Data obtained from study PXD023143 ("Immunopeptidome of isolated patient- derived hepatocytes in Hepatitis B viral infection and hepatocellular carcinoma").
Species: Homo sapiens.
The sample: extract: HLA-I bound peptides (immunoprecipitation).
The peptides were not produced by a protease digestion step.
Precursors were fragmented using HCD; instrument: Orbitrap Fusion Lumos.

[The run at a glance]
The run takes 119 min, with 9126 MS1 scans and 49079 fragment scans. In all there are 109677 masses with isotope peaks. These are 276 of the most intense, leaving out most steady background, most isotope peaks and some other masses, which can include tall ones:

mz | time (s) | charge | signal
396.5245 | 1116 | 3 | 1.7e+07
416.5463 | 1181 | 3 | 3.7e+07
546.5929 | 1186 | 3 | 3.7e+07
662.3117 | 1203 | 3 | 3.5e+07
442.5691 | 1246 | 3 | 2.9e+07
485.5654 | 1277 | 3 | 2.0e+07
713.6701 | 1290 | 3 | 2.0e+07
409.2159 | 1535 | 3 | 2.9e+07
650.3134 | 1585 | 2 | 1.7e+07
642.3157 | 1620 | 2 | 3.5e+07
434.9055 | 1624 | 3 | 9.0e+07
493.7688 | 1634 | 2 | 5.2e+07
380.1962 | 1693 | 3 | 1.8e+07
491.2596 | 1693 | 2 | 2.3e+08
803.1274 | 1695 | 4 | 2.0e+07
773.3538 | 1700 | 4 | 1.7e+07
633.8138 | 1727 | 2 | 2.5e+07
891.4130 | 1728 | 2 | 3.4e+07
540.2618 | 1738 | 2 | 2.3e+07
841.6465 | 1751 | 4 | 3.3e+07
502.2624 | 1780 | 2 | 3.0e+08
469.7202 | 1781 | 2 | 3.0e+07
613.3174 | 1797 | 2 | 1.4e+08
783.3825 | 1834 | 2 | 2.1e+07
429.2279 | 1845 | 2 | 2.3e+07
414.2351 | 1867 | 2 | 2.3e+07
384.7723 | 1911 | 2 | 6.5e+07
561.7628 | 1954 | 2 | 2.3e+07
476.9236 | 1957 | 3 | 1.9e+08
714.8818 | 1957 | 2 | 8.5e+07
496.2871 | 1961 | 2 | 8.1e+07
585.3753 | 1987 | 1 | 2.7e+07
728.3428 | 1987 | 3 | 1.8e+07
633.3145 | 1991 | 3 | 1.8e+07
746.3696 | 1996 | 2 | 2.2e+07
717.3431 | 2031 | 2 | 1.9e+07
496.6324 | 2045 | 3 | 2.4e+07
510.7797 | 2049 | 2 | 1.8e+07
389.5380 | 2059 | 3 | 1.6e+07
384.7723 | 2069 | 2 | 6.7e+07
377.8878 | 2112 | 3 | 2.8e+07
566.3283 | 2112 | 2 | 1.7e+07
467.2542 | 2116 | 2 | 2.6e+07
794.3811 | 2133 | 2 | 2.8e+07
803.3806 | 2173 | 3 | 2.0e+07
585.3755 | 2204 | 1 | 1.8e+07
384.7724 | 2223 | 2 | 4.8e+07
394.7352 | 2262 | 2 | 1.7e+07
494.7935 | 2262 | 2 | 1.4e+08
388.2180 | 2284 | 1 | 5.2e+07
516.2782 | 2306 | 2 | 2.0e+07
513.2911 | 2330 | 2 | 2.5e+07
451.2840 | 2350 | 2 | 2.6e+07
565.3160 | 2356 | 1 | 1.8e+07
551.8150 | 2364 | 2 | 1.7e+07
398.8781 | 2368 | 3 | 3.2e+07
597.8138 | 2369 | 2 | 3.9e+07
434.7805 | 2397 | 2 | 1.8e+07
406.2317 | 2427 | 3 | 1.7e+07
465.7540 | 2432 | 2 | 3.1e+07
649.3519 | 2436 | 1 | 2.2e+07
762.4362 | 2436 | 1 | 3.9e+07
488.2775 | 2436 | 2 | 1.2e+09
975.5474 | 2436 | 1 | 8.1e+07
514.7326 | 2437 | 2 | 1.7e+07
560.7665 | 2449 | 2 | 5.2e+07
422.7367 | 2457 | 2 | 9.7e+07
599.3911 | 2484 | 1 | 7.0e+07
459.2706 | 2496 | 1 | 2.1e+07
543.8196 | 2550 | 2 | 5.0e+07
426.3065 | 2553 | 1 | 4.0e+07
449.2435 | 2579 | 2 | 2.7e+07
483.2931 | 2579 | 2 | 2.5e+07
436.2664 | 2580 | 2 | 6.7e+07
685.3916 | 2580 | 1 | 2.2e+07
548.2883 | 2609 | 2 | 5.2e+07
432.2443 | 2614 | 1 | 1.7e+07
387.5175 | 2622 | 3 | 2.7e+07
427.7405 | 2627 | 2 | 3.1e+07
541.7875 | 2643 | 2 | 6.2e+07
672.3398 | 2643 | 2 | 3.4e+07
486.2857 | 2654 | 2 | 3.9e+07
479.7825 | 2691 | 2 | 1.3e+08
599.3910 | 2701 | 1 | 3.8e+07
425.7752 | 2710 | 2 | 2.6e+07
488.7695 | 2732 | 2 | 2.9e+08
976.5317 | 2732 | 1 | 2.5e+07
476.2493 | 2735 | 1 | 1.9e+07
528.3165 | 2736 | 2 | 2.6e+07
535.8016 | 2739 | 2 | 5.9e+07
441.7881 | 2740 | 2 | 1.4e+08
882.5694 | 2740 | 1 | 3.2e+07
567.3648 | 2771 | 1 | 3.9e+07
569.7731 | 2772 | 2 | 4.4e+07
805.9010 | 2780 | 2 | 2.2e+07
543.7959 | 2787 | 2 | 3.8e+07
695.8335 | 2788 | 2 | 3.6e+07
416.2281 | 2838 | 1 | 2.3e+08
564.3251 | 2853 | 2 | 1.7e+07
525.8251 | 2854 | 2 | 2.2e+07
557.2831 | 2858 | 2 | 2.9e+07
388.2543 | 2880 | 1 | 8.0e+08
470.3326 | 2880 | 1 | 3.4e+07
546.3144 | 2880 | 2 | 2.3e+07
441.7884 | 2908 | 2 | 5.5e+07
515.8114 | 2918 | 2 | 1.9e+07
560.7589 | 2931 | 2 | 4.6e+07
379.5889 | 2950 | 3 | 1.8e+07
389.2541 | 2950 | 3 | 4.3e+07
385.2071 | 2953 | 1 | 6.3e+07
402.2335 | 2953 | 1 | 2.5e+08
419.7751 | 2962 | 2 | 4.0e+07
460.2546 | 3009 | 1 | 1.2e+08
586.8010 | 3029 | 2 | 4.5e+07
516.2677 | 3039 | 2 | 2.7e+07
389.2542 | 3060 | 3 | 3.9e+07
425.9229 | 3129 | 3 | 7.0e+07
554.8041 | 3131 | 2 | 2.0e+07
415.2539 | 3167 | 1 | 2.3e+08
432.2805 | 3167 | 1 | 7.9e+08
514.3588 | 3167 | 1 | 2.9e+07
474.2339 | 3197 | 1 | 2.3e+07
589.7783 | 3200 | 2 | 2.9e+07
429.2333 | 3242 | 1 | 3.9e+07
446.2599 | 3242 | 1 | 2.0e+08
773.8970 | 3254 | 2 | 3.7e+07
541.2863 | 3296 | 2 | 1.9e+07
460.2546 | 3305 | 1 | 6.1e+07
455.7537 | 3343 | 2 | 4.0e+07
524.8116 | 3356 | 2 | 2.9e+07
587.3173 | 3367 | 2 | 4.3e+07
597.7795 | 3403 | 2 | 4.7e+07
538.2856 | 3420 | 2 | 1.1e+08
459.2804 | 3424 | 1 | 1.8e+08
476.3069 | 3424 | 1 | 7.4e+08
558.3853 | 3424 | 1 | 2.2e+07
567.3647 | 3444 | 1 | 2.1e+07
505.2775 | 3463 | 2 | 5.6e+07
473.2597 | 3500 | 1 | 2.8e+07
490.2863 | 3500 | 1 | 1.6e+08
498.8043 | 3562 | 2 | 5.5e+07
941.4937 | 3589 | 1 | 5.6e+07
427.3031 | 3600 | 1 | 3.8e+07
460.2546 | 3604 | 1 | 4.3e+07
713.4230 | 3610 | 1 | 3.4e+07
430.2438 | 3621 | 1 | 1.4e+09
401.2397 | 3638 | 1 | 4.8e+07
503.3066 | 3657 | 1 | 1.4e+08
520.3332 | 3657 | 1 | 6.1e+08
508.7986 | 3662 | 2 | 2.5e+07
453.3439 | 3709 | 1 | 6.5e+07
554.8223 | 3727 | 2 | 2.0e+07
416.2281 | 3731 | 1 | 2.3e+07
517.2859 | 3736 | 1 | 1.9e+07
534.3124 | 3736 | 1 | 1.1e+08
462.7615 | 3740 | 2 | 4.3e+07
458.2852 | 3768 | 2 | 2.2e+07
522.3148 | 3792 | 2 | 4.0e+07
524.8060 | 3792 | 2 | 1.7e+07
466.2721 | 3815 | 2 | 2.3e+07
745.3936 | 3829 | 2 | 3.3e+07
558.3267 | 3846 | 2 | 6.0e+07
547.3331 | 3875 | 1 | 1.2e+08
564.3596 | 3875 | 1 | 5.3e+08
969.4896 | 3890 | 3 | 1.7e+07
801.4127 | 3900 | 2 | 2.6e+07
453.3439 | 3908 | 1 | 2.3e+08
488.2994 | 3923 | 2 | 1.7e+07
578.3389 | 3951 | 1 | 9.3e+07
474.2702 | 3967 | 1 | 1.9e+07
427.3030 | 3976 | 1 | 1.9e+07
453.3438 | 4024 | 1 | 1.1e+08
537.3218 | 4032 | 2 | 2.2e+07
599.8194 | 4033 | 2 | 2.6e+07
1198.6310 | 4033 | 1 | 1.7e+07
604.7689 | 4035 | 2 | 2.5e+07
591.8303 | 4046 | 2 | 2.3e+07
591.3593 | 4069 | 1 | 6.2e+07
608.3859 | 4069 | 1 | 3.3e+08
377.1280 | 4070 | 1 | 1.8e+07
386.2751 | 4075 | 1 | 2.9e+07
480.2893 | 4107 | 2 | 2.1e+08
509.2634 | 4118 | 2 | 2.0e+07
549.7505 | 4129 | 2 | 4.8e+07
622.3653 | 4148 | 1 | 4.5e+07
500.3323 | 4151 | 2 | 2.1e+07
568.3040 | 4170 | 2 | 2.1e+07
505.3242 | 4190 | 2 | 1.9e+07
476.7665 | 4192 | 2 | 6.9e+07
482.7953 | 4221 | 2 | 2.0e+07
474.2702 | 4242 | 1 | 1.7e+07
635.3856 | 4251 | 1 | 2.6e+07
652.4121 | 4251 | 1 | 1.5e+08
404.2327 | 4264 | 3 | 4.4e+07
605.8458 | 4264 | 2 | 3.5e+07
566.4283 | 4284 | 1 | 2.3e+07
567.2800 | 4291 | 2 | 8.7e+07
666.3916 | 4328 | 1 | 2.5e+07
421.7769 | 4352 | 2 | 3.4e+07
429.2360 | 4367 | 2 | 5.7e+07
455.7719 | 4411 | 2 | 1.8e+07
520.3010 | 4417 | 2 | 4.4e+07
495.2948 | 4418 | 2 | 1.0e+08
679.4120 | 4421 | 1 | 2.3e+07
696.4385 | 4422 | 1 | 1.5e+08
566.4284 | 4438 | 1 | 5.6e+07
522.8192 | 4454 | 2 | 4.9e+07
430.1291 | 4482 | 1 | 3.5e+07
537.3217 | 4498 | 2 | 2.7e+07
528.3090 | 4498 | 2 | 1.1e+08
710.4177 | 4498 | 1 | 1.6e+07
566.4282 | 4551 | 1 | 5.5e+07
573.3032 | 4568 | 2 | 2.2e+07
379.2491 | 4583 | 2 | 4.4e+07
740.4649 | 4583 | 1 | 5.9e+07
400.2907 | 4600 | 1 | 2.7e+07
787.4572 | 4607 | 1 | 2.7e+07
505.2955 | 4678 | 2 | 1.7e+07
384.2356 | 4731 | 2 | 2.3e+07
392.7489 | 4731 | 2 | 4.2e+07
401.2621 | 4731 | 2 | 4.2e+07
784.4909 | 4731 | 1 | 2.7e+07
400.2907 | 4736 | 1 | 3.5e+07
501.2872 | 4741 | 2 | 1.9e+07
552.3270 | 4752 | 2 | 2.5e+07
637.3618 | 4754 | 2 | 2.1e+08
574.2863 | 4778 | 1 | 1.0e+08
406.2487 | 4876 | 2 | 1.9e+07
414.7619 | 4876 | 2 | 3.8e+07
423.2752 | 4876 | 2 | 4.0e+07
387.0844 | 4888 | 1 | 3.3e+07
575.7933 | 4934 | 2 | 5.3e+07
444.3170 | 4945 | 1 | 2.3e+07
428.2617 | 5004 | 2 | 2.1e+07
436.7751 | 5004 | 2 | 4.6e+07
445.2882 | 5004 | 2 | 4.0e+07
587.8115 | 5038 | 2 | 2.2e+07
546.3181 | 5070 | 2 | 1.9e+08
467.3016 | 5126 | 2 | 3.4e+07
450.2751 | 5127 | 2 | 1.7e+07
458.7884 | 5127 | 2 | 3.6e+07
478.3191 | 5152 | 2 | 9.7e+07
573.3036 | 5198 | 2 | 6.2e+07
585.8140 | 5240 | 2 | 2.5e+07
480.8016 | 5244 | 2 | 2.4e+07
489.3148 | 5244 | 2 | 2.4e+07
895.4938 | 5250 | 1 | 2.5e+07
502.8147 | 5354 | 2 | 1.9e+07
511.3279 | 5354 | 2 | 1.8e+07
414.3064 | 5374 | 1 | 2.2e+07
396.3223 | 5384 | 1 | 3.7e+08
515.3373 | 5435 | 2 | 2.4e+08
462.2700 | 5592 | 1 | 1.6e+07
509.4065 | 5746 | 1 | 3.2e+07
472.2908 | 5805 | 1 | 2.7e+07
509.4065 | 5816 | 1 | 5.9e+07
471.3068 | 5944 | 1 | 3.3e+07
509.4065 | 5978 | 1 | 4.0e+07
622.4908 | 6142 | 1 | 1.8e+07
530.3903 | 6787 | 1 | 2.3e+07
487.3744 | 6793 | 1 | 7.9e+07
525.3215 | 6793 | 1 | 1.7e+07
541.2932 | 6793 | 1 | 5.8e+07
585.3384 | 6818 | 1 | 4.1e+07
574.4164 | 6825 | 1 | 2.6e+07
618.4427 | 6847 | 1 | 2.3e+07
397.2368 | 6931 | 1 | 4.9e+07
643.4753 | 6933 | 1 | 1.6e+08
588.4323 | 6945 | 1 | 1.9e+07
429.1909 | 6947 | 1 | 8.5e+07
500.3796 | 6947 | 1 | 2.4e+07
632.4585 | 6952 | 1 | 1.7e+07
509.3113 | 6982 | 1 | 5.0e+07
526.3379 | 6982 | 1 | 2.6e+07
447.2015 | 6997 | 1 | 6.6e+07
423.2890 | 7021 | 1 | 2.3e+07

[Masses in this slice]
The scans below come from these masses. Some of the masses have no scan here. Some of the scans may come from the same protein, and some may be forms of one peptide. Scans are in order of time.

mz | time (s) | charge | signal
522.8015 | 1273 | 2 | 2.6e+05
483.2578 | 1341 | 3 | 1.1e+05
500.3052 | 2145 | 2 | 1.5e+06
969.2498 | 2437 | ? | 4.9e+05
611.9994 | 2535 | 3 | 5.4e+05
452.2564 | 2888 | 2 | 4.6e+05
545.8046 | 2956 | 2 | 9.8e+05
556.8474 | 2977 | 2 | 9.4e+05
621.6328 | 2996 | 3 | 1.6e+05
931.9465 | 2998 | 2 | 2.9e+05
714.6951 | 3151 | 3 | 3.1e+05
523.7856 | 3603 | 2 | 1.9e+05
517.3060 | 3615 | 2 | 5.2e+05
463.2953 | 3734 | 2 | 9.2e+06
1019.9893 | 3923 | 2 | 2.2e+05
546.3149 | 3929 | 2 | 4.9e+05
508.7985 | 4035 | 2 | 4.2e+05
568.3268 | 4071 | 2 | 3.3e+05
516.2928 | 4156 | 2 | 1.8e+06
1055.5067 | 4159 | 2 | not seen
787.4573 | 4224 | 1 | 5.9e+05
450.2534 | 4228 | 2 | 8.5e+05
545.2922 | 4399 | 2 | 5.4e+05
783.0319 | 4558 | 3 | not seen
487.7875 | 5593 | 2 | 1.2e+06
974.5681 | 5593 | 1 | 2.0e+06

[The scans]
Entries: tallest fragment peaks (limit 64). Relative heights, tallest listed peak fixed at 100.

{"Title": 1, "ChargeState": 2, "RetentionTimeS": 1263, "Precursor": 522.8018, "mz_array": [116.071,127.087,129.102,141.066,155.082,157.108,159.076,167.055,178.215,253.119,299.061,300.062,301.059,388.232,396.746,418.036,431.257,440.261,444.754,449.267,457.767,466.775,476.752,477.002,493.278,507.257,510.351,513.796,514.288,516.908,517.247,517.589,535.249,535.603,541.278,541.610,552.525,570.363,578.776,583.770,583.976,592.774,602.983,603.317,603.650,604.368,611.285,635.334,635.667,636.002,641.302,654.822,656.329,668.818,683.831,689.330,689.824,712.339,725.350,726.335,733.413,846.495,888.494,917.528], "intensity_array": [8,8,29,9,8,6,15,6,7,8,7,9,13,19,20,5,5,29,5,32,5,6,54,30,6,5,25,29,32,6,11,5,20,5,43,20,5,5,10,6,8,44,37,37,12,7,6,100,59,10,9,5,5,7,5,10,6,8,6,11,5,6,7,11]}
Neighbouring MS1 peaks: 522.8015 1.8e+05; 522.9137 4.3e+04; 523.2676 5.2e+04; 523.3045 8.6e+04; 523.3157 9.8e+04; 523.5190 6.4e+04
Explained peaks:
253.12 → y2+ +SF
535.25 → y5+ +PGQ
888.49 → y8+ +PKK
444.75 → y8++
510.35 → b4+
396.75 → b7++ +PGQ
440.26 → b8++ +S
388.23 → b7-NH3++
431.26 → b8-H2O++
513.80 → prec-H2O++
514.29 → prec-NH3++
Call: RPKKPGQSF
Estimated probability: 50%
From: U2 snRNP-associated SURP motif-containing protein (U2SURP, O15042), if the peptide is right

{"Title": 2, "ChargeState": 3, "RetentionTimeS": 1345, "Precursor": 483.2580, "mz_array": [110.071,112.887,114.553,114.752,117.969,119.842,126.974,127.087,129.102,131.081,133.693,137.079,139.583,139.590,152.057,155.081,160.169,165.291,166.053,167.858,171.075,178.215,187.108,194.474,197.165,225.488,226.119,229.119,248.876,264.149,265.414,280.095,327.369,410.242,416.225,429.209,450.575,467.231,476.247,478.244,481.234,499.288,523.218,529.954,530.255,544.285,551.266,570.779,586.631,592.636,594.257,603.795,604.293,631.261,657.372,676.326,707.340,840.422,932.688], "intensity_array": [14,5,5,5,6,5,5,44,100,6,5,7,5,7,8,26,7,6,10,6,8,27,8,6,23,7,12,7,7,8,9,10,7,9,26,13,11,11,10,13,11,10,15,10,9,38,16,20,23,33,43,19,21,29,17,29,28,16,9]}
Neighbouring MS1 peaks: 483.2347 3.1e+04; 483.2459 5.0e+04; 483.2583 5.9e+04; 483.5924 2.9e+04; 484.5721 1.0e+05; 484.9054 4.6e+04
Explained peaks:
166.05 → y1+ +M[Oxidation]
280.10 → y2+ +N
523.22 → y4+ +DK
594.26 → y5+ +A
707.34 → y6+ +L
603.80 → y11++
499.29 → b5+
530.26 → y5-CH4SO+
604.29 → y11++ 13C
Call: KIAADNKLADKNM[Oxidation]
Estimated probability: 90%
From: Immunoglobulin G-binding protein A (spa, P38507, Staphylococcus aureus), a common contaminant

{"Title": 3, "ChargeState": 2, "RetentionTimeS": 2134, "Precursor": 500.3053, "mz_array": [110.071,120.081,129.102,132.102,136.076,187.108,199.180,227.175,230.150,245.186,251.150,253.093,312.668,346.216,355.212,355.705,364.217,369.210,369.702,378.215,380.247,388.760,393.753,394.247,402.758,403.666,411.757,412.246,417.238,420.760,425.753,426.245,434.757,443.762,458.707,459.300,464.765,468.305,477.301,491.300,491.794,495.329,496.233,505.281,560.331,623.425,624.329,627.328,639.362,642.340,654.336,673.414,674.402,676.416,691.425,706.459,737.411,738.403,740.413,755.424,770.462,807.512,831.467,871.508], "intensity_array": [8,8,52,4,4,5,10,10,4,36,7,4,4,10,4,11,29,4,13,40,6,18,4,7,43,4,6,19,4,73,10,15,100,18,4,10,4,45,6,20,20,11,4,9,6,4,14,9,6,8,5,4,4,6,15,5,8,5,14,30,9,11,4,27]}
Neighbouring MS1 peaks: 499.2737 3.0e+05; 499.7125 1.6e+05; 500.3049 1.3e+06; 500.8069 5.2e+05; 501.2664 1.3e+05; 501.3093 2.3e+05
Explained peaks:
132.10 → y1+ +L
245.19 → y2+ +L
495.33 → y4+ +HL
623.43 → y5+ +K
770.46 → y6+ +M[Oxidation]
871.51 → y7+ +T
230.15 → b2+ +KT
505.28 → b4+ +M[Oxidation]K
642.34 → b5+ +H
755.42 → b6+ +L
378.22 → b6++
434.76 → b7++ +L
227.18 → y2-H2O+
706.46 → y6-CH4SO+
807.51 → y7-CH4SO+
624.33 → b5-H2O+
312.67 → b5-H2O++
691.43 → b6-CH4SO+
737.41 → b6-H2O+
738.40 → b6-NH3+
369.21 → b6-H2O++
369.70 → b6-NH3++
425.75 → b7-H2O++
426.25 → b7-NH3++
468.31 → prec-CH4SO++
491.30 → prec-H2O++
491.79 → prec-NH3++
251.15 → int HL
110.07 → Imm-H
Call: KTM[Oxidation]KHLLL
Estimated probability: 99%
From: Fibrinogen beta chain (FGB, P02675)

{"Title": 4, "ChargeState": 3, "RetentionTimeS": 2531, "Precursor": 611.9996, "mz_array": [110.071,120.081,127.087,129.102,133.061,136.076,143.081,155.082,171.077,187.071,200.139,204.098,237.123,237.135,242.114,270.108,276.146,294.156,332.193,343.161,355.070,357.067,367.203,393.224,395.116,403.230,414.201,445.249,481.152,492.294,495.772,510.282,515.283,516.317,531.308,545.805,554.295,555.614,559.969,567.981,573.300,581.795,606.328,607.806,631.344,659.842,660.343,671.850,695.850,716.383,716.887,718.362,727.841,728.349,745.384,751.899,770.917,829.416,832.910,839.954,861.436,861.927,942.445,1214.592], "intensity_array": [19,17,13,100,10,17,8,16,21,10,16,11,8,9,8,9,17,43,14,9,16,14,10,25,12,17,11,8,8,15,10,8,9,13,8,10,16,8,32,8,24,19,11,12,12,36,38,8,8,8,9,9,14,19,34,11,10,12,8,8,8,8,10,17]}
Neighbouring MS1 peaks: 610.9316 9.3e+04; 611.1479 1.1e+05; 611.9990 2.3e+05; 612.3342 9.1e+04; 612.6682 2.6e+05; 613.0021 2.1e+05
Explained peaks:
133.06 → y1+ +N
204.10 → y2+ +A
332.19 → y3+ +K
403.23 → y4+ +A
516.32 → y5+ +I
631.34 → y6+ +D
745.38 → y7+ +N
1214.59 → y12+
607.81 → y12++
671.85 → y13++ +K
770.92 → y15++ +VV
559.97 → y16+++ +H
294.16 → b3+ +GVH
393.22 → b4+ +V
492.29 → b5+ +V
445.25 → b9++
495.77 → b10++ +T
659.84 → b13++ +VND
716.38 → b14++ +I
751.90 → b15++ +A
187.07 → y2-NH3+
276.15 → b3-H2O+
129.10 → a2+
606.33 → prec-NH3+++
127.09 → int PG-CO
155.08 → int PG
200.14 → int AK
237.14 → int VH
270.11 → int PGD
343.16 → int NDI
414.20 → int NDIA
110.07 → Imm-H
660.34 → b13++ 13C
716.89 → b14++ 13C
Call: GVHVVKPGDTVNDIAKAN
Estimated probability: 99%
From: Immunoglobulin G-binding protein A (spa, P38507, Staphylococcus aureus), a common contaminant

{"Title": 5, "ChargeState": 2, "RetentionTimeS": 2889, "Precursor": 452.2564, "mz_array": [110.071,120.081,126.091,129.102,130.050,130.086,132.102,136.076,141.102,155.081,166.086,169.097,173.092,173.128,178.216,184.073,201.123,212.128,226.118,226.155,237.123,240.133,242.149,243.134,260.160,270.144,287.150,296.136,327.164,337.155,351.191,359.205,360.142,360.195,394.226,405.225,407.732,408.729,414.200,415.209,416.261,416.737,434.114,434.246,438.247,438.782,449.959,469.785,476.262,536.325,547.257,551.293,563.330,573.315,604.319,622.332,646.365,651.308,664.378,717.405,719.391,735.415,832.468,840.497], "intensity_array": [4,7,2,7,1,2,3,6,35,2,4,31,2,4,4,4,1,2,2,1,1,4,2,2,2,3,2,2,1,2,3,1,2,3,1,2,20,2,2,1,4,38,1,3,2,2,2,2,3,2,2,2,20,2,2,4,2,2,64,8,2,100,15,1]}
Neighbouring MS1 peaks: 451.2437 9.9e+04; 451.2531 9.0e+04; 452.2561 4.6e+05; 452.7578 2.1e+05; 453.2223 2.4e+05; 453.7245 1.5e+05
Explained peaks:
132.10 → y1+ +L
260.16 → y2+ +Q
416.26 → y3+ +R
563.33 → y4+ +F
664.38 → y5+ +T
735.42 → y6+ +A
832.47 → y7+ +P
416.74 → y7++
169.10 → b2+ +AP
240.13 → b3+ +A
242.15 → y2-H2O+
243.13 → y2-NH3+
646.37 → y5-H2O+
717.41 → y6-H2O+
359.21 → y6-H2O++
407.73 → y7-H2O++
141.10 → a2+
155.08 → int AT-H2O
173.09 → int AT
270.14 → int PAT
405.23 → int TFR
476.26 → int ATFR
573.32 → int PATFR
120.08 → Imm-F
Call: APATFRQL
Estimated probability: 99%
From: N-acetyltransferase 8 (NAT8, Q9UHE5)

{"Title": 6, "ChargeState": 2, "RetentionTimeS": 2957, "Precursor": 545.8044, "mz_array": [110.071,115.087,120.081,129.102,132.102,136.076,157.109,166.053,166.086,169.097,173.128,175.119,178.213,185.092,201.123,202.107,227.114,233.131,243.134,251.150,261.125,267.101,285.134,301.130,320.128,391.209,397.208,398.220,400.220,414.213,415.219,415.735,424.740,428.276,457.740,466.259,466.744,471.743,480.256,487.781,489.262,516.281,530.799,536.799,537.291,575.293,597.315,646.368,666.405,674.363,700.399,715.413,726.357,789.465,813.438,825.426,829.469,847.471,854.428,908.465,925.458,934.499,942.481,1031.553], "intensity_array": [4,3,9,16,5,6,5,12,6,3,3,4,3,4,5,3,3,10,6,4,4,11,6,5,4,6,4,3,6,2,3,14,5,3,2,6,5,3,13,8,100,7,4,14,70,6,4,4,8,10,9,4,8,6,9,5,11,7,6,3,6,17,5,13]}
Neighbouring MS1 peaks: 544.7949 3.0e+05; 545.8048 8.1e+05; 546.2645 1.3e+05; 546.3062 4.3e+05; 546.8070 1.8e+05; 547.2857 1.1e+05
Explained peaks:
132.10 → y1+ +L
700.40 → y6+
847.47 → y7+ +F
934.50 → y8+ +S
391.21 → b3+ +RSF
575.29 → b5+ +PS
674.36 → b6+ +V
415.74 → b7++ +R
480.26 → b8++ +E
243.13 → y2-H2O+
400.22 → y3-NH3+
227.11 → b2-NH3+
813.44 → b7-NH3+
942.48 → b8-NH3+
471.74 → b8-NH3++
646.37 → a6+
536.80 → prec-H2O++
537.29 → prec-NH3++
120.08 → Imm-F
Call: RSFPSVREL
Estimated probability: 99%
From: Non-receptor tyrosine-protein kinase TYK2 (TYK2, P29597)

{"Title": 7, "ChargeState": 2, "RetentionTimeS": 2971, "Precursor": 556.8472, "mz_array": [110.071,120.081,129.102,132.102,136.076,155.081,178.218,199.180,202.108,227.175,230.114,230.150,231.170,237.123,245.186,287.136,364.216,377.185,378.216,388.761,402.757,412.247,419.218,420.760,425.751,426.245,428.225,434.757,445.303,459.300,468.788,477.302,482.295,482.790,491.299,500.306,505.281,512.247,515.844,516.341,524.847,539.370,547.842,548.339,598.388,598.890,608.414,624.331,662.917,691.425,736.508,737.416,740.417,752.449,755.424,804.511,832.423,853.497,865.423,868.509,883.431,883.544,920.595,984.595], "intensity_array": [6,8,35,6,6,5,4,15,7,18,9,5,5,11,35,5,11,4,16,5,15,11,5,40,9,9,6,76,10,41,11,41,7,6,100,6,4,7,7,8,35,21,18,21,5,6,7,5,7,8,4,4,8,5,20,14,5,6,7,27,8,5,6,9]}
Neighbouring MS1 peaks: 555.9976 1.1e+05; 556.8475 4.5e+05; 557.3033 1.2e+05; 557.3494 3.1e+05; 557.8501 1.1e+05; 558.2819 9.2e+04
Relative to scan 3, this peptide measures about 113.08 Da heavier. Shared peaks include that scan's b2+, b4+, b6+, b6++, b7++, y1+ and y2+. Shifted by that mass: that scan's y4+ to 608.41 (y5+ here), y5+ to 736.51 (y6+ here), y6+ to 883.54 (y7+ here), y7+ to 984.60 (y8+ here).
Explained peaks:
132.10 → y1+ +L
245.19 → y2+ +L
608.41 → y5+ +HLL
736.51 → y6+ +K
883.54 → y7+ +M[Oxidation]
984.60 → y8+ +T
230.15 → b2+ +KT
377.19 → b3+ +M[Oxidation]
505.28 → b4+ +K
755.42 → b6+ +HL
378.22 → b6++
868.51 → b7+ +L
434.76 → b7++
491.30 → b8++ +L
227.18 → y2-H2O+
920.60 → y8-CH4SO+
624.33 → b5-H2O+
691.43 → b6-CH4SO+
737.42 → b6-H2O+
804.51 → b7-CH4SO+
425.75 → b7-H2O++
426.25 → b7-NH3++
482.30 → b8-H2O++
482.79 → b8-NH3++
524.85 → prec-CH4SO++
547.84 → prec-H2O++
548.34 → prec-NH3++
110.07 → Imm-H
Call: KTM[Oxidation]KHLLLL
Estimated probability: 99%
From: Fibrinogen beta chain (FGB, P02675)

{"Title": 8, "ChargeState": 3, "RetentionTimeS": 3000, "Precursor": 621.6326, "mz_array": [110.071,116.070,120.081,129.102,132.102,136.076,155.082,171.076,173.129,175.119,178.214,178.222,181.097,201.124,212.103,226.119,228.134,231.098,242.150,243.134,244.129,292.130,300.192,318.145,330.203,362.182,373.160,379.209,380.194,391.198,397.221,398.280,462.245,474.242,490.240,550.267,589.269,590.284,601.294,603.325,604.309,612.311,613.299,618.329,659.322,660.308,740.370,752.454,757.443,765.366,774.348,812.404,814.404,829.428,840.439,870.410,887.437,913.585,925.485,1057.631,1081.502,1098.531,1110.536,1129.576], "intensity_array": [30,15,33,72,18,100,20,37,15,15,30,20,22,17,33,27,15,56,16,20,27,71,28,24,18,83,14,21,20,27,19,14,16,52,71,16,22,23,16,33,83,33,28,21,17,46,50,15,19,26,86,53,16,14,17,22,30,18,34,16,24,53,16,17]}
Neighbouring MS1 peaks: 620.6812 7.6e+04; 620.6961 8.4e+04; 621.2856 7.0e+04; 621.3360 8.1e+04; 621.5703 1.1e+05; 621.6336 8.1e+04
Explained peaks:
474.24 → y4+
589.27 → y5+ +D
660.31 → y6+ +A
774.35 → y7+ +N
887.44 → y8+ +L
1098.53 → y10+ +PN
292.13 → b2+ +YQ
391.20 → b3+ +V
618.33 → b5+ +LN
765.37 → b6+ +M[Oxidation]
870.41 → y8-NH3+
1081.50 → y10-NH3+
601.29 → b5-NH3+
136.08 → Imm-Y
Call: YQVLNM[Oxidation]PNLNADQRNG
Estimated probability: 99%
From: Immunoglobulin G-binding protein A (spa, P38507, Staphylococcus aureus), a common contaminant

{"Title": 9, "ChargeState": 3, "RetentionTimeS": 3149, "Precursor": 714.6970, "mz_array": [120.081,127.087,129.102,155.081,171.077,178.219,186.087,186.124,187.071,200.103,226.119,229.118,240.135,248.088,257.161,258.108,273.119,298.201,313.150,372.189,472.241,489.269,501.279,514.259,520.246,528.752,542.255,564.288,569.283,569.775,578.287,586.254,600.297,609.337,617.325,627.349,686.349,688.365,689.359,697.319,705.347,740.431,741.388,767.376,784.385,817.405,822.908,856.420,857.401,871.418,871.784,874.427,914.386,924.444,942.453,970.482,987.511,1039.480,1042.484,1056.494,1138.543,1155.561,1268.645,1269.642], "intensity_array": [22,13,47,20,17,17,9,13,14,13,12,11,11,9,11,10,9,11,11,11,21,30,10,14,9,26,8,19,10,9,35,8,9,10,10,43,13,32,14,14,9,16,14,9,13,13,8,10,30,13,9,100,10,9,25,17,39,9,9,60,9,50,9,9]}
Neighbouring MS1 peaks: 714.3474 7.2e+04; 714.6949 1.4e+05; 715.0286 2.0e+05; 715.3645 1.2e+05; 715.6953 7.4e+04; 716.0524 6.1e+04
Explained peaks:
248.09 → y2+ +ND
489.27 → y4+ +KL
617.33 → y5+ +Q
688.37 → y6+ +A
817.41 → y7+ +E
874.43 → y8+ +G
987.51 → y9+ +L
472.24 → b4+
784.39 → b7+ +PSQ
871.42 → b8+ +S
942.45 → b9+ +A
1056.49 → b10+ +N
528.75 → b10++
1155.56 → b11+ +V
578.29 → b11++
1268.65 → b12+ +L
600.30 → y5-NH3+
856.42 → y8-H2O+
857.40 → y8-NH3+
970.48 → y9-NH3+
924.44 → b9-H2O+
1039.48 → b10-NH3+
1138.54 → b11-NH3+
569.78 → b11-NH3++
186.09 → int AN
187.07 → int GE
200.10 → int AQ
257.16 → int QK
258.11 → int GEA
273.12 → int SAN
313.15 → int PSQ
372.19 → int SANV
1269.64 → b12+ 13C
Call: LKDDPSQSANVLGEAQKLND
Estimated probability: 98%
From: Immunoglobulin G-binding protein A (spa, P38507, Staphylococcus aureus), a common contaminant

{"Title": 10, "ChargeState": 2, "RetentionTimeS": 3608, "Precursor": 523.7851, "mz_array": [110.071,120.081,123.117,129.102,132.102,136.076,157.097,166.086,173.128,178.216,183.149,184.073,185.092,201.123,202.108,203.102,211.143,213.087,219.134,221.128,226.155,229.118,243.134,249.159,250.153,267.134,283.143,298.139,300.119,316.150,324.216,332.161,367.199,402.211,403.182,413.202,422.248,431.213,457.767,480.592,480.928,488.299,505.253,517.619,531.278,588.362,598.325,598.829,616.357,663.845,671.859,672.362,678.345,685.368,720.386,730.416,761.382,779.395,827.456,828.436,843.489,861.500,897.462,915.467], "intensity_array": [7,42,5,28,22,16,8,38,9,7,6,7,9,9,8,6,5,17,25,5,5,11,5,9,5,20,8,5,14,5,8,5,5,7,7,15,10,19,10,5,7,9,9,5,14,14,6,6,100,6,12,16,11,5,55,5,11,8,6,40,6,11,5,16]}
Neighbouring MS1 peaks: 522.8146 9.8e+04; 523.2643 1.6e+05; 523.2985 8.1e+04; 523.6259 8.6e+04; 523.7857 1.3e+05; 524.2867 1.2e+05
Explained peaks:
132.10 → y1+ +L
219.13 → y2+ +S
431.21 → y4+ +PD
488.30 → b4+
616.36 → b5+ +Q
828.44 → b7+ +PD
915.47 → b8+ +S
201.12 → y2-H2O+
316.15 → y3-H2O+
413.20 → y4-H2O+
897.46 → b8-H2O+
588.36 → a5+
300.12 → int PDS
120.08 → Imm-F
Call: FRLAQPDSL
Estimated probability: 99%
From: MIF4G domain-containing protein (MIF4GD, A9UHW6)

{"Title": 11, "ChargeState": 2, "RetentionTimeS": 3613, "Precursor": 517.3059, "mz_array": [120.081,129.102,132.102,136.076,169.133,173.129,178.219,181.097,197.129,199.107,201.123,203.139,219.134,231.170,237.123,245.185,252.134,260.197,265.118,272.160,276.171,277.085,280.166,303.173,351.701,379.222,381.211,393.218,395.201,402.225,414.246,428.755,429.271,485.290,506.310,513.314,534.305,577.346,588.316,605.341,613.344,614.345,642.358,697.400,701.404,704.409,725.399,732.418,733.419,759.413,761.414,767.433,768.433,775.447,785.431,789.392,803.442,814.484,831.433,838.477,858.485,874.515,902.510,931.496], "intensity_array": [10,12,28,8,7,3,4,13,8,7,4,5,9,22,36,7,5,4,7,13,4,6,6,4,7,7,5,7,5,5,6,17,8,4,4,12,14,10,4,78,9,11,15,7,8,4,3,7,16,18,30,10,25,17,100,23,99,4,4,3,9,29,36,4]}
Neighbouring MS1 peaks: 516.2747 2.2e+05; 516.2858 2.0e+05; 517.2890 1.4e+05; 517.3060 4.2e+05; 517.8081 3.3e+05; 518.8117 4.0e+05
Explained peaks:
132.10 → y1+ +L
231.17 → y2+ +V
429.27 → y4+ +PT
534.31 → b4+
605.34 → b5+ +A
303.17 → b5++
351.70 → b6++ +P
803.44 → b7+ +T
402.23 → b7++
902.51 → b8+ +V
588.32 → b5-NH3+
785.43 → b7-H2O+
506.31 → a4+
577.35 → a5+
775.45 → a7+
874.52 → a8+
173.13 → int TV-CO
181.10 → int PT-H2O
199.11 → int PT
201.12 → int TV
136.08 → Imm-Y
Call: TRYIAPTVL
Estimated probability: 99%
From: Aldehyde dehydrogenase family 3 member A2 (ALDH3A2, P51648)

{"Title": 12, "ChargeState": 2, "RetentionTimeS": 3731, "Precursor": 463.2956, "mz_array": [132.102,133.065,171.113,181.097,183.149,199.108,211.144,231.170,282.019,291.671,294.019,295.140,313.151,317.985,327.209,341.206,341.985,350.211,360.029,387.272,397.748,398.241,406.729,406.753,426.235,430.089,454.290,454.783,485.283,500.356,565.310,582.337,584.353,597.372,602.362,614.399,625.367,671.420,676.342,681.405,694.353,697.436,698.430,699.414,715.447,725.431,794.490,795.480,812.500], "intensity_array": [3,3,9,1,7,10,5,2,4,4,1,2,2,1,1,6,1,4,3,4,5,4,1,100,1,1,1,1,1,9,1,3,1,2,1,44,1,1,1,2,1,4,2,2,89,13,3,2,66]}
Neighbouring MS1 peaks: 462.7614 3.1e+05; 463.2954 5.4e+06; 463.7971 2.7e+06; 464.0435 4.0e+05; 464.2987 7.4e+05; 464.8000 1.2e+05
Explained peaks:
132.10 → y1+ +L
231.17 → y2+ +V
387.27 → y3+ +R
500.36 → y4+ +L
614.40 → y5+ +N
715.45 → y6+ +T
812.50 → y7+ +P
406.75 → y7++
211.14 → b2+ +IP
426.24 → b4+ +TN
794.49 → b7+ +LRV
397.75 → b7++
597.37 → y5-NH3+
697.44 → y6-H2O+
795.48 → y7-NH3+
398.24 → y7-NH3++
183.15 → a2+
454.29 → prec-H2O++
454.78 → prec-NH3++
171.11 → int PT-CO
181.10 → int PT-H2O
199.11 → int PT
295.14 → int PTN-H2O
313.15 → int PTN
485.28 → int TNLR
582.34 → int PTNLR
681.41 → int PTNLRV
Call: IPTNLRVL
Estimated probability: 99%
From: Fibrinogen beta chain (FGB, P02675)

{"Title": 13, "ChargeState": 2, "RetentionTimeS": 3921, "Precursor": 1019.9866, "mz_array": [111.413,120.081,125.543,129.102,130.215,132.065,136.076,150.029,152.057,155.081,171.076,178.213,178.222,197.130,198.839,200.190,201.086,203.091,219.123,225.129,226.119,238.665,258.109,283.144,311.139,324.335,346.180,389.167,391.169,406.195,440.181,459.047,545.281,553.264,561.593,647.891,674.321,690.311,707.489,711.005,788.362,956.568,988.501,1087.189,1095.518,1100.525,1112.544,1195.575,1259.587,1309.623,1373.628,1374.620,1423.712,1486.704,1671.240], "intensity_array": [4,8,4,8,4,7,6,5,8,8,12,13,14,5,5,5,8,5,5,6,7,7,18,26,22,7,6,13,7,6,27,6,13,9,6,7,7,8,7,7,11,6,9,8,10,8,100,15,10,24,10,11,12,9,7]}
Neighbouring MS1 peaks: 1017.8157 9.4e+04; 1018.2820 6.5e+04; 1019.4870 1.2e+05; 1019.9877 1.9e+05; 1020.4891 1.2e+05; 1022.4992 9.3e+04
Explained peaks:
545.28 → y4+
674.32 → y5+ +E
788.36 → y6+ +N
1112.54 → y9+ +PNL
1259.59 → y10+ +M[Oxidation]
1373.63 → y11+ +N
1486.70 → y12+ +L
311.14 → b2+ +FY
440.18 → b3+ +E
553.26 → b4+ +I
1095.52 → y9-NH3+
1195.58 → y10-CH4SO+
1309.62 → y11-CH4SO+
283.14 → a2+
258.11 → int EQ
406.20 → int YEI
120.08 → Imm-F
136.08 → Imm-Y
1374.62 → y11+ 13C
Call: FYEILNM[Oxidation]PNLNEEQRN-[Amidated]
Estimated probability: 99%
From: Immunoglobulin G-binding protein A (spa, P38507, Staphylococcus aureus), a common contaminant

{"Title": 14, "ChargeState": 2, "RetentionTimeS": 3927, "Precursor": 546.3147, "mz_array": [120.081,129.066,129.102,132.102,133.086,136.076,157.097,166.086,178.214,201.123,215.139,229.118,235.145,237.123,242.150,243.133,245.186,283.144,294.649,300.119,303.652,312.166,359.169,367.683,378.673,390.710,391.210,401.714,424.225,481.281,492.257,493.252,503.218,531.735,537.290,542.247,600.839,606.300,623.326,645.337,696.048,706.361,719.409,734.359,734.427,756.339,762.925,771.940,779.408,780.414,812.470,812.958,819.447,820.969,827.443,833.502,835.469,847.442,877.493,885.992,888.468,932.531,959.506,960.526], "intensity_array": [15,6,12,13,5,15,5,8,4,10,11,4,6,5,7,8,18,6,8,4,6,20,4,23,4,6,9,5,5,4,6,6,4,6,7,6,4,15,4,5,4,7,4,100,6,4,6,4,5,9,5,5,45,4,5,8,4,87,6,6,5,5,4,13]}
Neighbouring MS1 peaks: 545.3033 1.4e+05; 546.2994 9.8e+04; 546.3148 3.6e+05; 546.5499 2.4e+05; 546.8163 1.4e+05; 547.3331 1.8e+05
Explained peaks:
132.10 → y1+ +L
245.19 → y2+ +I
391.21 → b3+ +RSF
492.26 → b4+ +T
606.30 → b5+ +N
303.65 → b5++
734.36 → b6+ +Q
367.68 → b6++
847.44 → b7+ +I
424.23 → b7++
960.53 → b8+ +I
294.65 → b5-H2O++
359.17 → b6-NH3++
706.36 → a6+
819.45 → a7+
932.53 → a8+
242.15 → int QI
120.08 → Imm-F
Call: RSFTNQIIL
Estimated probability: 98%
From: Mannose-1-phosphate guanylyltransferase regulatory subunit alpha (GMPPA, Q96IJ6)

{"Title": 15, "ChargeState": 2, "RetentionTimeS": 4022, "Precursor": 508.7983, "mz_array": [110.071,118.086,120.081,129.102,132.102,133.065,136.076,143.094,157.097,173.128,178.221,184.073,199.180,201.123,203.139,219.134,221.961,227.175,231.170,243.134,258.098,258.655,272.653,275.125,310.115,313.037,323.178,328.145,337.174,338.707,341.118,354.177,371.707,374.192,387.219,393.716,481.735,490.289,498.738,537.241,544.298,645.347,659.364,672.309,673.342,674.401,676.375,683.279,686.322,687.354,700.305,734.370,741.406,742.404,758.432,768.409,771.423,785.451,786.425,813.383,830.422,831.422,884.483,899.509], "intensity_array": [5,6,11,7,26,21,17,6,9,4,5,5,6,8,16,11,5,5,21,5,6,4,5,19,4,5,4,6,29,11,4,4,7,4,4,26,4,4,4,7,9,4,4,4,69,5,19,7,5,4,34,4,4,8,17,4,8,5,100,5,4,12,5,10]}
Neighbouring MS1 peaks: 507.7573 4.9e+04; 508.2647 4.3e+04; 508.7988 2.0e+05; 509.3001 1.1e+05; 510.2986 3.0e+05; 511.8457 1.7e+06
Explained peaks:
118.09 → y1+ +V
231.17 → y2+ +L
275.13 → b2+ +HH
374.19 → b3+ +V
544.30 → b5+ +GL
272.65 → b5++
673.34 → b6+ +E
337.17 → b6++
786.43 → b7+ +L
393.72 → b7++
899.51 → b8+ +L
768.41 → b7-H2O+
645.35 → a6+
758.43 → a7+
129.10 → int VG-CO
157.10 → int VG
199.18 → int LL-CO
227.18 → int LL
243.13 → int LE
110.07 → Imm-H
Call: HHVGLELLV
Estimated probability: 99%
From: Amine oxidase [copper-containing] 3 (AOC3, Q16853)

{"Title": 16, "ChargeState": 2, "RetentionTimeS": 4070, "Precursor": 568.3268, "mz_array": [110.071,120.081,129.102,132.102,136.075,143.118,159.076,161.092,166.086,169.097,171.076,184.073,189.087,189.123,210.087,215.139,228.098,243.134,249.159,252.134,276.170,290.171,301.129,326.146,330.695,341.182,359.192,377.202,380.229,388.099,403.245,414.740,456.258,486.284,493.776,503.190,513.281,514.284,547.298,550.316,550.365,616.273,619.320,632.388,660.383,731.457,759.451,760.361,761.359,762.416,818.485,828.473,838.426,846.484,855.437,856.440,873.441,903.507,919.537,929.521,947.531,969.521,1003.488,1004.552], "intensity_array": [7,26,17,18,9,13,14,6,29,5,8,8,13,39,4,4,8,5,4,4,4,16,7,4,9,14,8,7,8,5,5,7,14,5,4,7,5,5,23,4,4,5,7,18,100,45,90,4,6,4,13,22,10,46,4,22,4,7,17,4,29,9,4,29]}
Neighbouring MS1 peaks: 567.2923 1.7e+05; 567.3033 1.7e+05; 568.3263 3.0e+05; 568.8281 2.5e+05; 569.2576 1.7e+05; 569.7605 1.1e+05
Explained peaks:
132.10 → y1+ +L
189.12 → y2+ +G
290.17 → y3+ +T
377.20 → y4+ +S
403.25 → b3+ +RVF
547.30 → b5+ +SG
660.38 → b6+ +L
330.70 → b6++
759.45 → b7+ +V
380.23 → b7++
846.48 → b8+ +S
947.53 → b9+ +T
1004.55 → b10+ +G
359.19 → y4-H2O+
828.47 → b8-H2O+
414.74 → b8-H2O++
929.52 → b9-H2O+
493.78 → b10-H2O++
632.39 → a6+
731.46 → a7+
818.49 → a8+
919.54 → a9+
159.08 → int TG
161.09 → int ST-CO
171.08 → int ST-H2O
189.09 → int ST
120.08 → Imm-F
Call: RVFSGLVSTGL
Estimated probability: 99%
From: Elongation factor 2 (EEF2, P13639)

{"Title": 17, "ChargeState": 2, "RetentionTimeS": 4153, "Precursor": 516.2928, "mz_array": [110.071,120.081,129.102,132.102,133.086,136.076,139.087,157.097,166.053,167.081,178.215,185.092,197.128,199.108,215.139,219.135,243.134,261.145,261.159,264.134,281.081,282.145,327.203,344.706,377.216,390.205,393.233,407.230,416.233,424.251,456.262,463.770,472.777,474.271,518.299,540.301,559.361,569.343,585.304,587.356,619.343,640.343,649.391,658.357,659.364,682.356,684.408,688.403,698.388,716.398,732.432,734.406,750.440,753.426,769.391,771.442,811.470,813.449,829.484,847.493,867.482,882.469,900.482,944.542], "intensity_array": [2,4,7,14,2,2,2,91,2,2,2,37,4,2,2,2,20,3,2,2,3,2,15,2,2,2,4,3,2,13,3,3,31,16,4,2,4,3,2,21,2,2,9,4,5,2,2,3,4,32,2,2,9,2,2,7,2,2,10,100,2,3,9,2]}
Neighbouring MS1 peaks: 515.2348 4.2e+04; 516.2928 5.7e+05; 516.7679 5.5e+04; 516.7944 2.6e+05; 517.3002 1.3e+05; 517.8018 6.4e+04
Explained peaks:
132.10 → y1+ +L
261.15 → y2+ +E
649.39 → y5+ +KFL
750.44 → y6+ +T
847.49 → y7+ +P
424.25 → y7++
944.54 → y8+ +P
472.78 → y8++
185.09 → b2+ +SP
282.15 → b3+ +P
658.36 → b6+ +TKF
771.44 → b7+ +L
900.48 → b8+ +E
243.13 → y2-H2O+
732.43 → y6-H2O+
829.48 → y7-H2O+
463.77 → y8-H2O++
167.08 → b2-H2O+
264.13 → b3-H2O+
640.34 → b6-H2O+
753.43 → b7-H2O+
377.22 → b7-H2O++
882.47 → b8-H2O+
157.10 → a2+
199.11 → int PT
261.16 → int FL
327.20 → int PTK
390.21 → int FLE
474.27 → int PTKF
518.30 → int KFLE
587.36 → int PTKFL
684.41 → int PPTKFL
716.40 → int PTKFLE
120.08 → Imm-F
Call: SPPTKFLEL
Estimated probability: 99%
From: Non-receptor tyrosine-protein kinase TYK2 (TYK2, P29597)

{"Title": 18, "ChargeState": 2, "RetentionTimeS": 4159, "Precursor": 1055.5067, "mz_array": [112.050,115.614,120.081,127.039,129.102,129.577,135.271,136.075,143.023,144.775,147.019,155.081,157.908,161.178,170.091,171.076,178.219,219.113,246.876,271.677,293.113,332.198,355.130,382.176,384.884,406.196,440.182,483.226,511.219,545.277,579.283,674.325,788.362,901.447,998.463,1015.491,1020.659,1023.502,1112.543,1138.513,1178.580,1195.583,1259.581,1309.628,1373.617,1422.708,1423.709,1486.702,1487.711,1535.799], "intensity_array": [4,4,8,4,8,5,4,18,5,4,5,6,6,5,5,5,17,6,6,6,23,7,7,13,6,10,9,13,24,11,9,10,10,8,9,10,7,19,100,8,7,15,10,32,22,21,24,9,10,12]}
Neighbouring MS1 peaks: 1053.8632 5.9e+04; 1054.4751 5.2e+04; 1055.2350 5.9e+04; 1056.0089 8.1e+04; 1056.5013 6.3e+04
Relative to scan 13, this peptide measures about 71.04 Da heavier. The peaks in common include that scan's y4+, y5+, y6+, y9+, y10+, y11+ and y12+. Shifted by that mass: scan 13's b2+ to 382.18 (b3+ here), b3+ to 511.22 (b4+ here).
Explained peaks:
545.28 → y4+
674.33 → y5+ +E
788.36 → y6+ +N
901.45 → y7+ +L
1015.49 → y8+ +N
1112.54 → y9+ +P
1259.58 → y10+ +M[Oxidation]
1373.62 → y11+ +N
1486.70 → y12+ +L
219.11 → b2+ +AF
382.18 → b3+ +Y
511.22 → b4+ +E
998.46 → b8+
1195.58 → y10-CH4SO+
1309.63 → y11-CH4SO+
1422.71 → y12-CH4SO+
1535.80 → y13-CH4SO+
483.23 → a4+
1023.50 → prec-CH4SO++
293.11 → int YE
406.20 → int YEI
440.18 → int FYE
120.08 → Imm-F
136.08 → Imm-Y
1423.71 → y12-CH4SO+ 13C
1487.71 → y12+ 13C
Call: AFYEILNM[Oxidation]PNLNEEQRN-[Amidated]
Estimated probability: 99%
From: Immunoglobulin G-binding protein A (spa, P38507, Staphylococcus aureus), a common contaminant

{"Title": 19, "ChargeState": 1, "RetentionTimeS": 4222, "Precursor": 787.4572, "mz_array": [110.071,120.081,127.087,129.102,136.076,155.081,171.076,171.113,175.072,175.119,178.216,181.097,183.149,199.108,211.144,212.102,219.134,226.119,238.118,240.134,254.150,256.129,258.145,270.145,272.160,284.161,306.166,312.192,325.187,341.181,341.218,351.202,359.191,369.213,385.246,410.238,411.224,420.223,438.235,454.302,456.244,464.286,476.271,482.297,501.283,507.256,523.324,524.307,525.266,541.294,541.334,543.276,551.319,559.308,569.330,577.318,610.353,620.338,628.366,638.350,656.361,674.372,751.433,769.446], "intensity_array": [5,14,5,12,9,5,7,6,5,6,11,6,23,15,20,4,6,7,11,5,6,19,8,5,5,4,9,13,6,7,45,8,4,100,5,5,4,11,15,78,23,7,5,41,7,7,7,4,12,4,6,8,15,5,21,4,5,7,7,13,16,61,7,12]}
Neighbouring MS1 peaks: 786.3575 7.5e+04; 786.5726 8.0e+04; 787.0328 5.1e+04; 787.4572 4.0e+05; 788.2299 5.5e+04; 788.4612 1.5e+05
Explained peaks:
219.13 → y2+ +SL
306.17 → y3+ +S
476.27 → y5+ +GL
577.32 → y6+ +T
674.37 → y7+ +P
211.14 → b2+ +LP
312.19 → b3+ +T
369.21 → b4+ +G
482.30 → b5+ +L
569.33 → b6+ +S
656.36 → b7+ +S
559.31 → y6-H2O+
351.20 → b4-H2O+
464.29 → b5-H2O+
551.32 → b6-H2O+
638.35 → b7-H2O+
183.15 → a2+
341.22 → a4+
454.30 → a5+
541.33 → a6+
628.37 → a7+
769.45 → prec-H2O+
171.11 → int GL
175.07 → int SS
181.10 → int PT-H2O
199.11 → int PT
238.12 → int PTG-H2O
240.13 → int GLS-H2O
254.15 → int TGL-H2O
256.13 → int PTG
258.15 → int GLS
272.16 → int TGL
359.19 → int TGLS
456.24 → int PTGLS
543.28 → int PTGLSS
Call: LPTGLSSL
Estimated probability: 98%
From: MIF4G domain-containing protein (MIF4GD, A9UHW6)

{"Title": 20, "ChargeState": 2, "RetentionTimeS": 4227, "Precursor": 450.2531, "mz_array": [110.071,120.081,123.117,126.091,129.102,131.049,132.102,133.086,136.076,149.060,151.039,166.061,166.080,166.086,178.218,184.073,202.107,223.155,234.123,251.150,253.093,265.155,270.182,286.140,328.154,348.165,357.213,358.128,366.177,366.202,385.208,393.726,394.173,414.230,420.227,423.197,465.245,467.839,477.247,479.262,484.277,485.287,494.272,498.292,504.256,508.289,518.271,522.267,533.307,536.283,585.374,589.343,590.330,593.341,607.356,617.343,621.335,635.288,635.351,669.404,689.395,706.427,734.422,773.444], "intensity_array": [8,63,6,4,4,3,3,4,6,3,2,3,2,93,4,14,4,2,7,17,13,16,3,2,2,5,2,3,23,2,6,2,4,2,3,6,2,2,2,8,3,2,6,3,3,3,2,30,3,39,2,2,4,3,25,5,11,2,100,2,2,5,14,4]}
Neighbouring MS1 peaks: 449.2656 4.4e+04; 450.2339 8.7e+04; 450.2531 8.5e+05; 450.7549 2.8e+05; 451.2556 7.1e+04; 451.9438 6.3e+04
Explained peaks:
166.09 → y1+ +F
265.16 → y2+ +V
251.15 → b2+ +IH
366.18 → b3+ +D
479.26 → b4+ +L
536.28 → b5+ +G
635.35 → b6+ +V
734.42 → b7+ +V
348.17 → b3-H2O+
518.27 → b5-H2O+
617.34 → b6-H2O+
223.16 → a2+
508.29 → a5+
607.36 → a6+
706.43 → a7+
253.09 → int HD
270.18 → int LGV
286.14 → int DLG
385.21 → int DLGV
423.20 → int HDLG
110.07 → Imm-H
120.08 → Imm-F
Call: IHDLGVVF
Estimated probability: 99%
From: Tensin-1 (TNS1, Q9HBL0)

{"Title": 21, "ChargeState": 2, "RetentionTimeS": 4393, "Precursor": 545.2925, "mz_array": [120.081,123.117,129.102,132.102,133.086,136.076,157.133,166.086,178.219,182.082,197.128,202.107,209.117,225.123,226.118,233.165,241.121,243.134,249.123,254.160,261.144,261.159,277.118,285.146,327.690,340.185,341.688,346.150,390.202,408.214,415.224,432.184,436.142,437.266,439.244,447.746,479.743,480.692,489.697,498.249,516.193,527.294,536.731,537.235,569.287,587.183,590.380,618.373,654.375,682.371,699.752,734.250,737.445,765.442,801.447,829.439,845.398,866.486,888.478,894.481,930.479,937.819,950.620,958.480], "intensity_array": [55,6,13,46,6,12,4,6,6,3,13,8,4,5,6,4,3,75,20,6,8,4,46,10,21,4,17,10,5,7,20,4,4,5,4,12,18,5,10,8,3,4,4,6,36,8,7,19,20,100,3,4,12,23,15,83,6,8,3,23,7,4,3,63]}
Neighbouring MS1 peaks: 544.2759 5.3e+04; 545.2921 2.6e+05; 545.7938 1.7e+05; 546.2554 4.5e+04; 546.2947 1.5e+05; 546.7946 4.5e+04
Explained peaks:
132.10 → y1+ +L
261.14 → y2+ +E
408.21 → y3+ +F
254.16 → b2+ +RP
498.25 → b4+ +PM[Oxidation]
569.29 → b5+ +A
285.15 → b5++
682.37 → b6+ +I
341.69 → b6++
829.44 → b7+ +F
415.22 → b7++
958.48 → b8+ +E
479.74 → b8++
243.13 → y2-H2O+
390.20 → y3-H2O+
618.37 → b6-CH4SO+
765.44 → b7-CH4SO+
894.48 → b8-CH4SO+
654.38 → a6+
801.45 → a7+
930.48 → a8+
233.17 → int IF-CO
249.12 → int FE-CO
261.16 → int IF
277.12 → int FE
120.08 → Imm-F
Call: RPPM[Oxidation]AIFEL
Estimated probability: 99%
From: Dual specificity mitogen-activated protein kinase kinase 1 (MAP2K1, Q02750)

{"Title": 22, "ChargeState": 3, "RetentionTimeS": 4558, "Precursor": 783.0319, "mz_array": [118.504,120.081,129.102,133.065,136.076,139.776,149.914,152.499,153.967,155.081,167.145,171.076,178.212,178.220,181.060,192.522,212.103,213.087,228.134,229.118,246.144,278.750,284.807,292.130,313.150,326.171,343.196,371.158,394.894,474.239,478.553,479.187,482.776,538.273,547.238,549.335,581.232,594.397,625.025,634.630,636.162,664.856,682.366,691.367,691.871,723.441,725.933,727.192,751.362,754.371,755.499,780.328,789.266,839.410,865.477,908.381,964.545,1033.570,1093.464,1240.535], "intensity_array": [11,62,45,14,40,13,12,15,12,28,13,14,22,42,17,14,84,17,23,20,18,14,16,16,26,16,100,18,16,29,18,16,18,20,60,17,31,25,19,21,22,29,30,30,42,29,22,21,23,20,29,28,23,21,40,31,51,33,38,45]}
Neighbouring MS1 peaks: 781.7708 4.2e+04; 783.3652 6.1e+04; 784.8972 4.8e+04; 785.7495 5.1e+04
Explained peaks:
246.14 → y2+ +NL
343.20 → y3+ +P
581.23 → b5+
780.33 → b7+ +AQ
908.38 → b8+ +Q
1093.46 → b10+ +NA
547.24 → b10++
1240.54 → b11+ +F
228.13 → y2-H2O+
229.12 → y2-NH3+
326.17 → y3-NH3+
474.24 → int VLNM[Oxidation]
120.08 → Imm-F
136.08 → Imm-Y
Call: AQHDEAQQNAFYQVLNM[Oxidation]PNL
Estimated probability: 90%
From: Immunoglobulin G-binding protein A (spa, P38507, Staphylococcus aureus), a common contaminant

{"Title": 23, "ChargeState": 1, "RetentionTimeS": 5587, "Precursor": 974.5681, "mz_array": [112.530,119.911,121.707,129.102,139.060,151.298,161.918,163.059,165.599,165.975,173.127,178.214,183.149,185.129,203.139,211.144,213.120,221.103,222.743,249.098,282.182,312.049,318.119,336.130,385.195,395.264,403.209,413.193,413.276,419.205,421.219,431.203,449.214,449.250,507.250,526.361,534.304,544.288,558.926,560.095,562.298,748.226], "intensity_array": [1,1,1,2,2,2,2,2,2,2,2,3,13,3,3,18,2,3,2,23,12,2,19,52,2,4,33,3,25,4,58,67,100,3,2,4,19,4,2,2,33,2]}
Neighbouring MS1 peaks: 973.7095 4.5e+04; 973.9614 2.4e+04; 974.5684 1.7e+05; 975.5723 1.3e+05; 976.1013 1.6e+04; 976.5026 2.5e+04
Explained peaks:
203.14 → y2+ +AL
413.28 → y4+ +PL
526.36 → y5+ +I
249.10 → b2+ +[Gln->pyro-Glu]-QH
336.13 → b3+ +S
449.21 → b4+ +I
562.30 → b5+ +I
185.13 → y2-H2O+
395.26 → y4-H2O+
431.20 → b4-H2O+
544.29 → b5-H2O+
221.10 → a2+
421.22 → a4+
534.30 → a5+
183.15 → int IP-CO
211.14 → int IP
282.18 → int PLA
Call: [Gln->pyro-Glu]-QHSIIPLAL
Estimated probability: 99%
From: Tensin-1 (TNS1, Q9HBL0)

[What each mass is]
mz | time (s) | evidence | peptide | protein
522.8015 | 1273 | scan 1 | RPKKPGQSF (uncertain) | U2SURP, if the peptide is right
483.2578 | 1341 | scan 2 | KIAADNKLADKNM[Oxidation] | spa of Staphylococcus aureus, a contaminant
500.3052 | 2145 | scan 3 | KTM[Oxidation]KHLLL | FGB
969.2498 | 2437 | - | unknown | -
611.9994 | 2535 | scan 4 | GVHVVKPGDTVNDIAKAN | spa of Staphylococcus aureus, a contaminant
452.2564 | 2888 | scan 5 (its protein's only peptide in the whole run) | APATFRQL | NAT8 (rests on one peptide)
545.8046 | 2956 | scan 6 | RSFPSVREL | TYK2
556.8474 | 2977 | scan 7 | KTM[Oxidation]KHLLLL | FGB
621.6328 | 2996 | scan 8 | YQVLNM[Oxidation]PNLNADQRNG | spa of Staphylococcus aureus, a contaminant
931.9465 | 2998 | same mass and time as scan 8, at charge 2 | YQVLNM[Oxidation]PNLNADQRNG | spa of Staphylococcus aureus, a contaminant
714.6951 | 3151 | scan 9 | LKDDPSQSANVLGEAQKLND | spa of Staphylococcus aureus, a contaminant
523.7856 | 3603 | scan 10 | FRLAQPDSL | MIF4GD
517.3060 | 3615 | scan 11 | TRYIAPTVL | ALDH3A2
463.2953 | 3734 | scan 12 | IPTNLRVL | FGB
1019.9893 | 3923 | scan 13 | FYEILNM[Oxidation]PNLNEEQRN-[Amidated] | spa of Staphylococcus aureus, a contaminant
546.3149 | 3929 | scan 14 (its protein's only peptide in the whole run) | RSFTNQIIL | GMPPA (rests on one peptide)
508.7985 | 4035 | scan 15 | HHVGLELLV | AOC3
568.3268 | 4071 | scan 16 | RVFSGLVSTGL | EEF2
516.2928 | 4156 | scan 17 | SPPTKFLEL | TYK2
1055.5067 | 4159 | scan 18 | AFYEILNM[Oxidation]PNLNEEQRN-[Amidated] | spa of Staphylococcus aureus, a contaminant
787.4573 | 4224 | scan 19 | LPTGLSSL | MIF4GD
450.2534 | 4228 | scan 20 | IHDLGVVF | TNS1
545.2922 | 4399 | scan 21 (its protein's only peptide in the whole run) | RPPM[Oxidation]AIFEL | MAP2K1 (rests on one peptide)
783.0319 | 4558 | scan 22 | AQHDEAQQNAFYQVLNM[Oxidation]PNL | spa of Staphylococcus aureus, a contaminant
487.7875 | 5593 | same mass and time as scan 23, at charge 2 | [Gln->pyro-Glu]-QHSIIPLAL | TNS1
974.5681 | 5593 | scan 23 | [Gln->pyro-Glu]-QHSIIPLAL | TNS1

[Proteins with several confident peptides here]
- Scans 2, 4, 8, 9, 13, 18 and 22: 7 peptides of Immunoglobulin G-binding protein A (spa, P38507, Staphylococcus aureus), a common contaminant. These scans cover residues 37-63, 68-87, 107-123, 413-430 and 436-448 of its 508 residues.
- Scans 3, 7 and 12: 3 peptides of Fibrinogen beta chain (FGB, P02675). These scans cover residues 13-21 and 191-198 of its 491 residues.
- Scans 6 and 17: 2 peptides of Non-receptor tyrosine-protein kinase TYK2 (TYK2, P29597). These scans cover residues 521-529 and 1103-1111 of its 1187 residues.
- Scans 10 and 19: 2 peptides of MIF4G domain-containing protein (MIF4GD, A9UHW6). These scans cover residues 134-142 and 183-190 of its 222 residues.
- Scans 20 and 23: 2 peptides of Tensin-1 (TNS1, Q9HBL0). These scans cover residues 398-405 and 1660-1668 of its 1839 residues.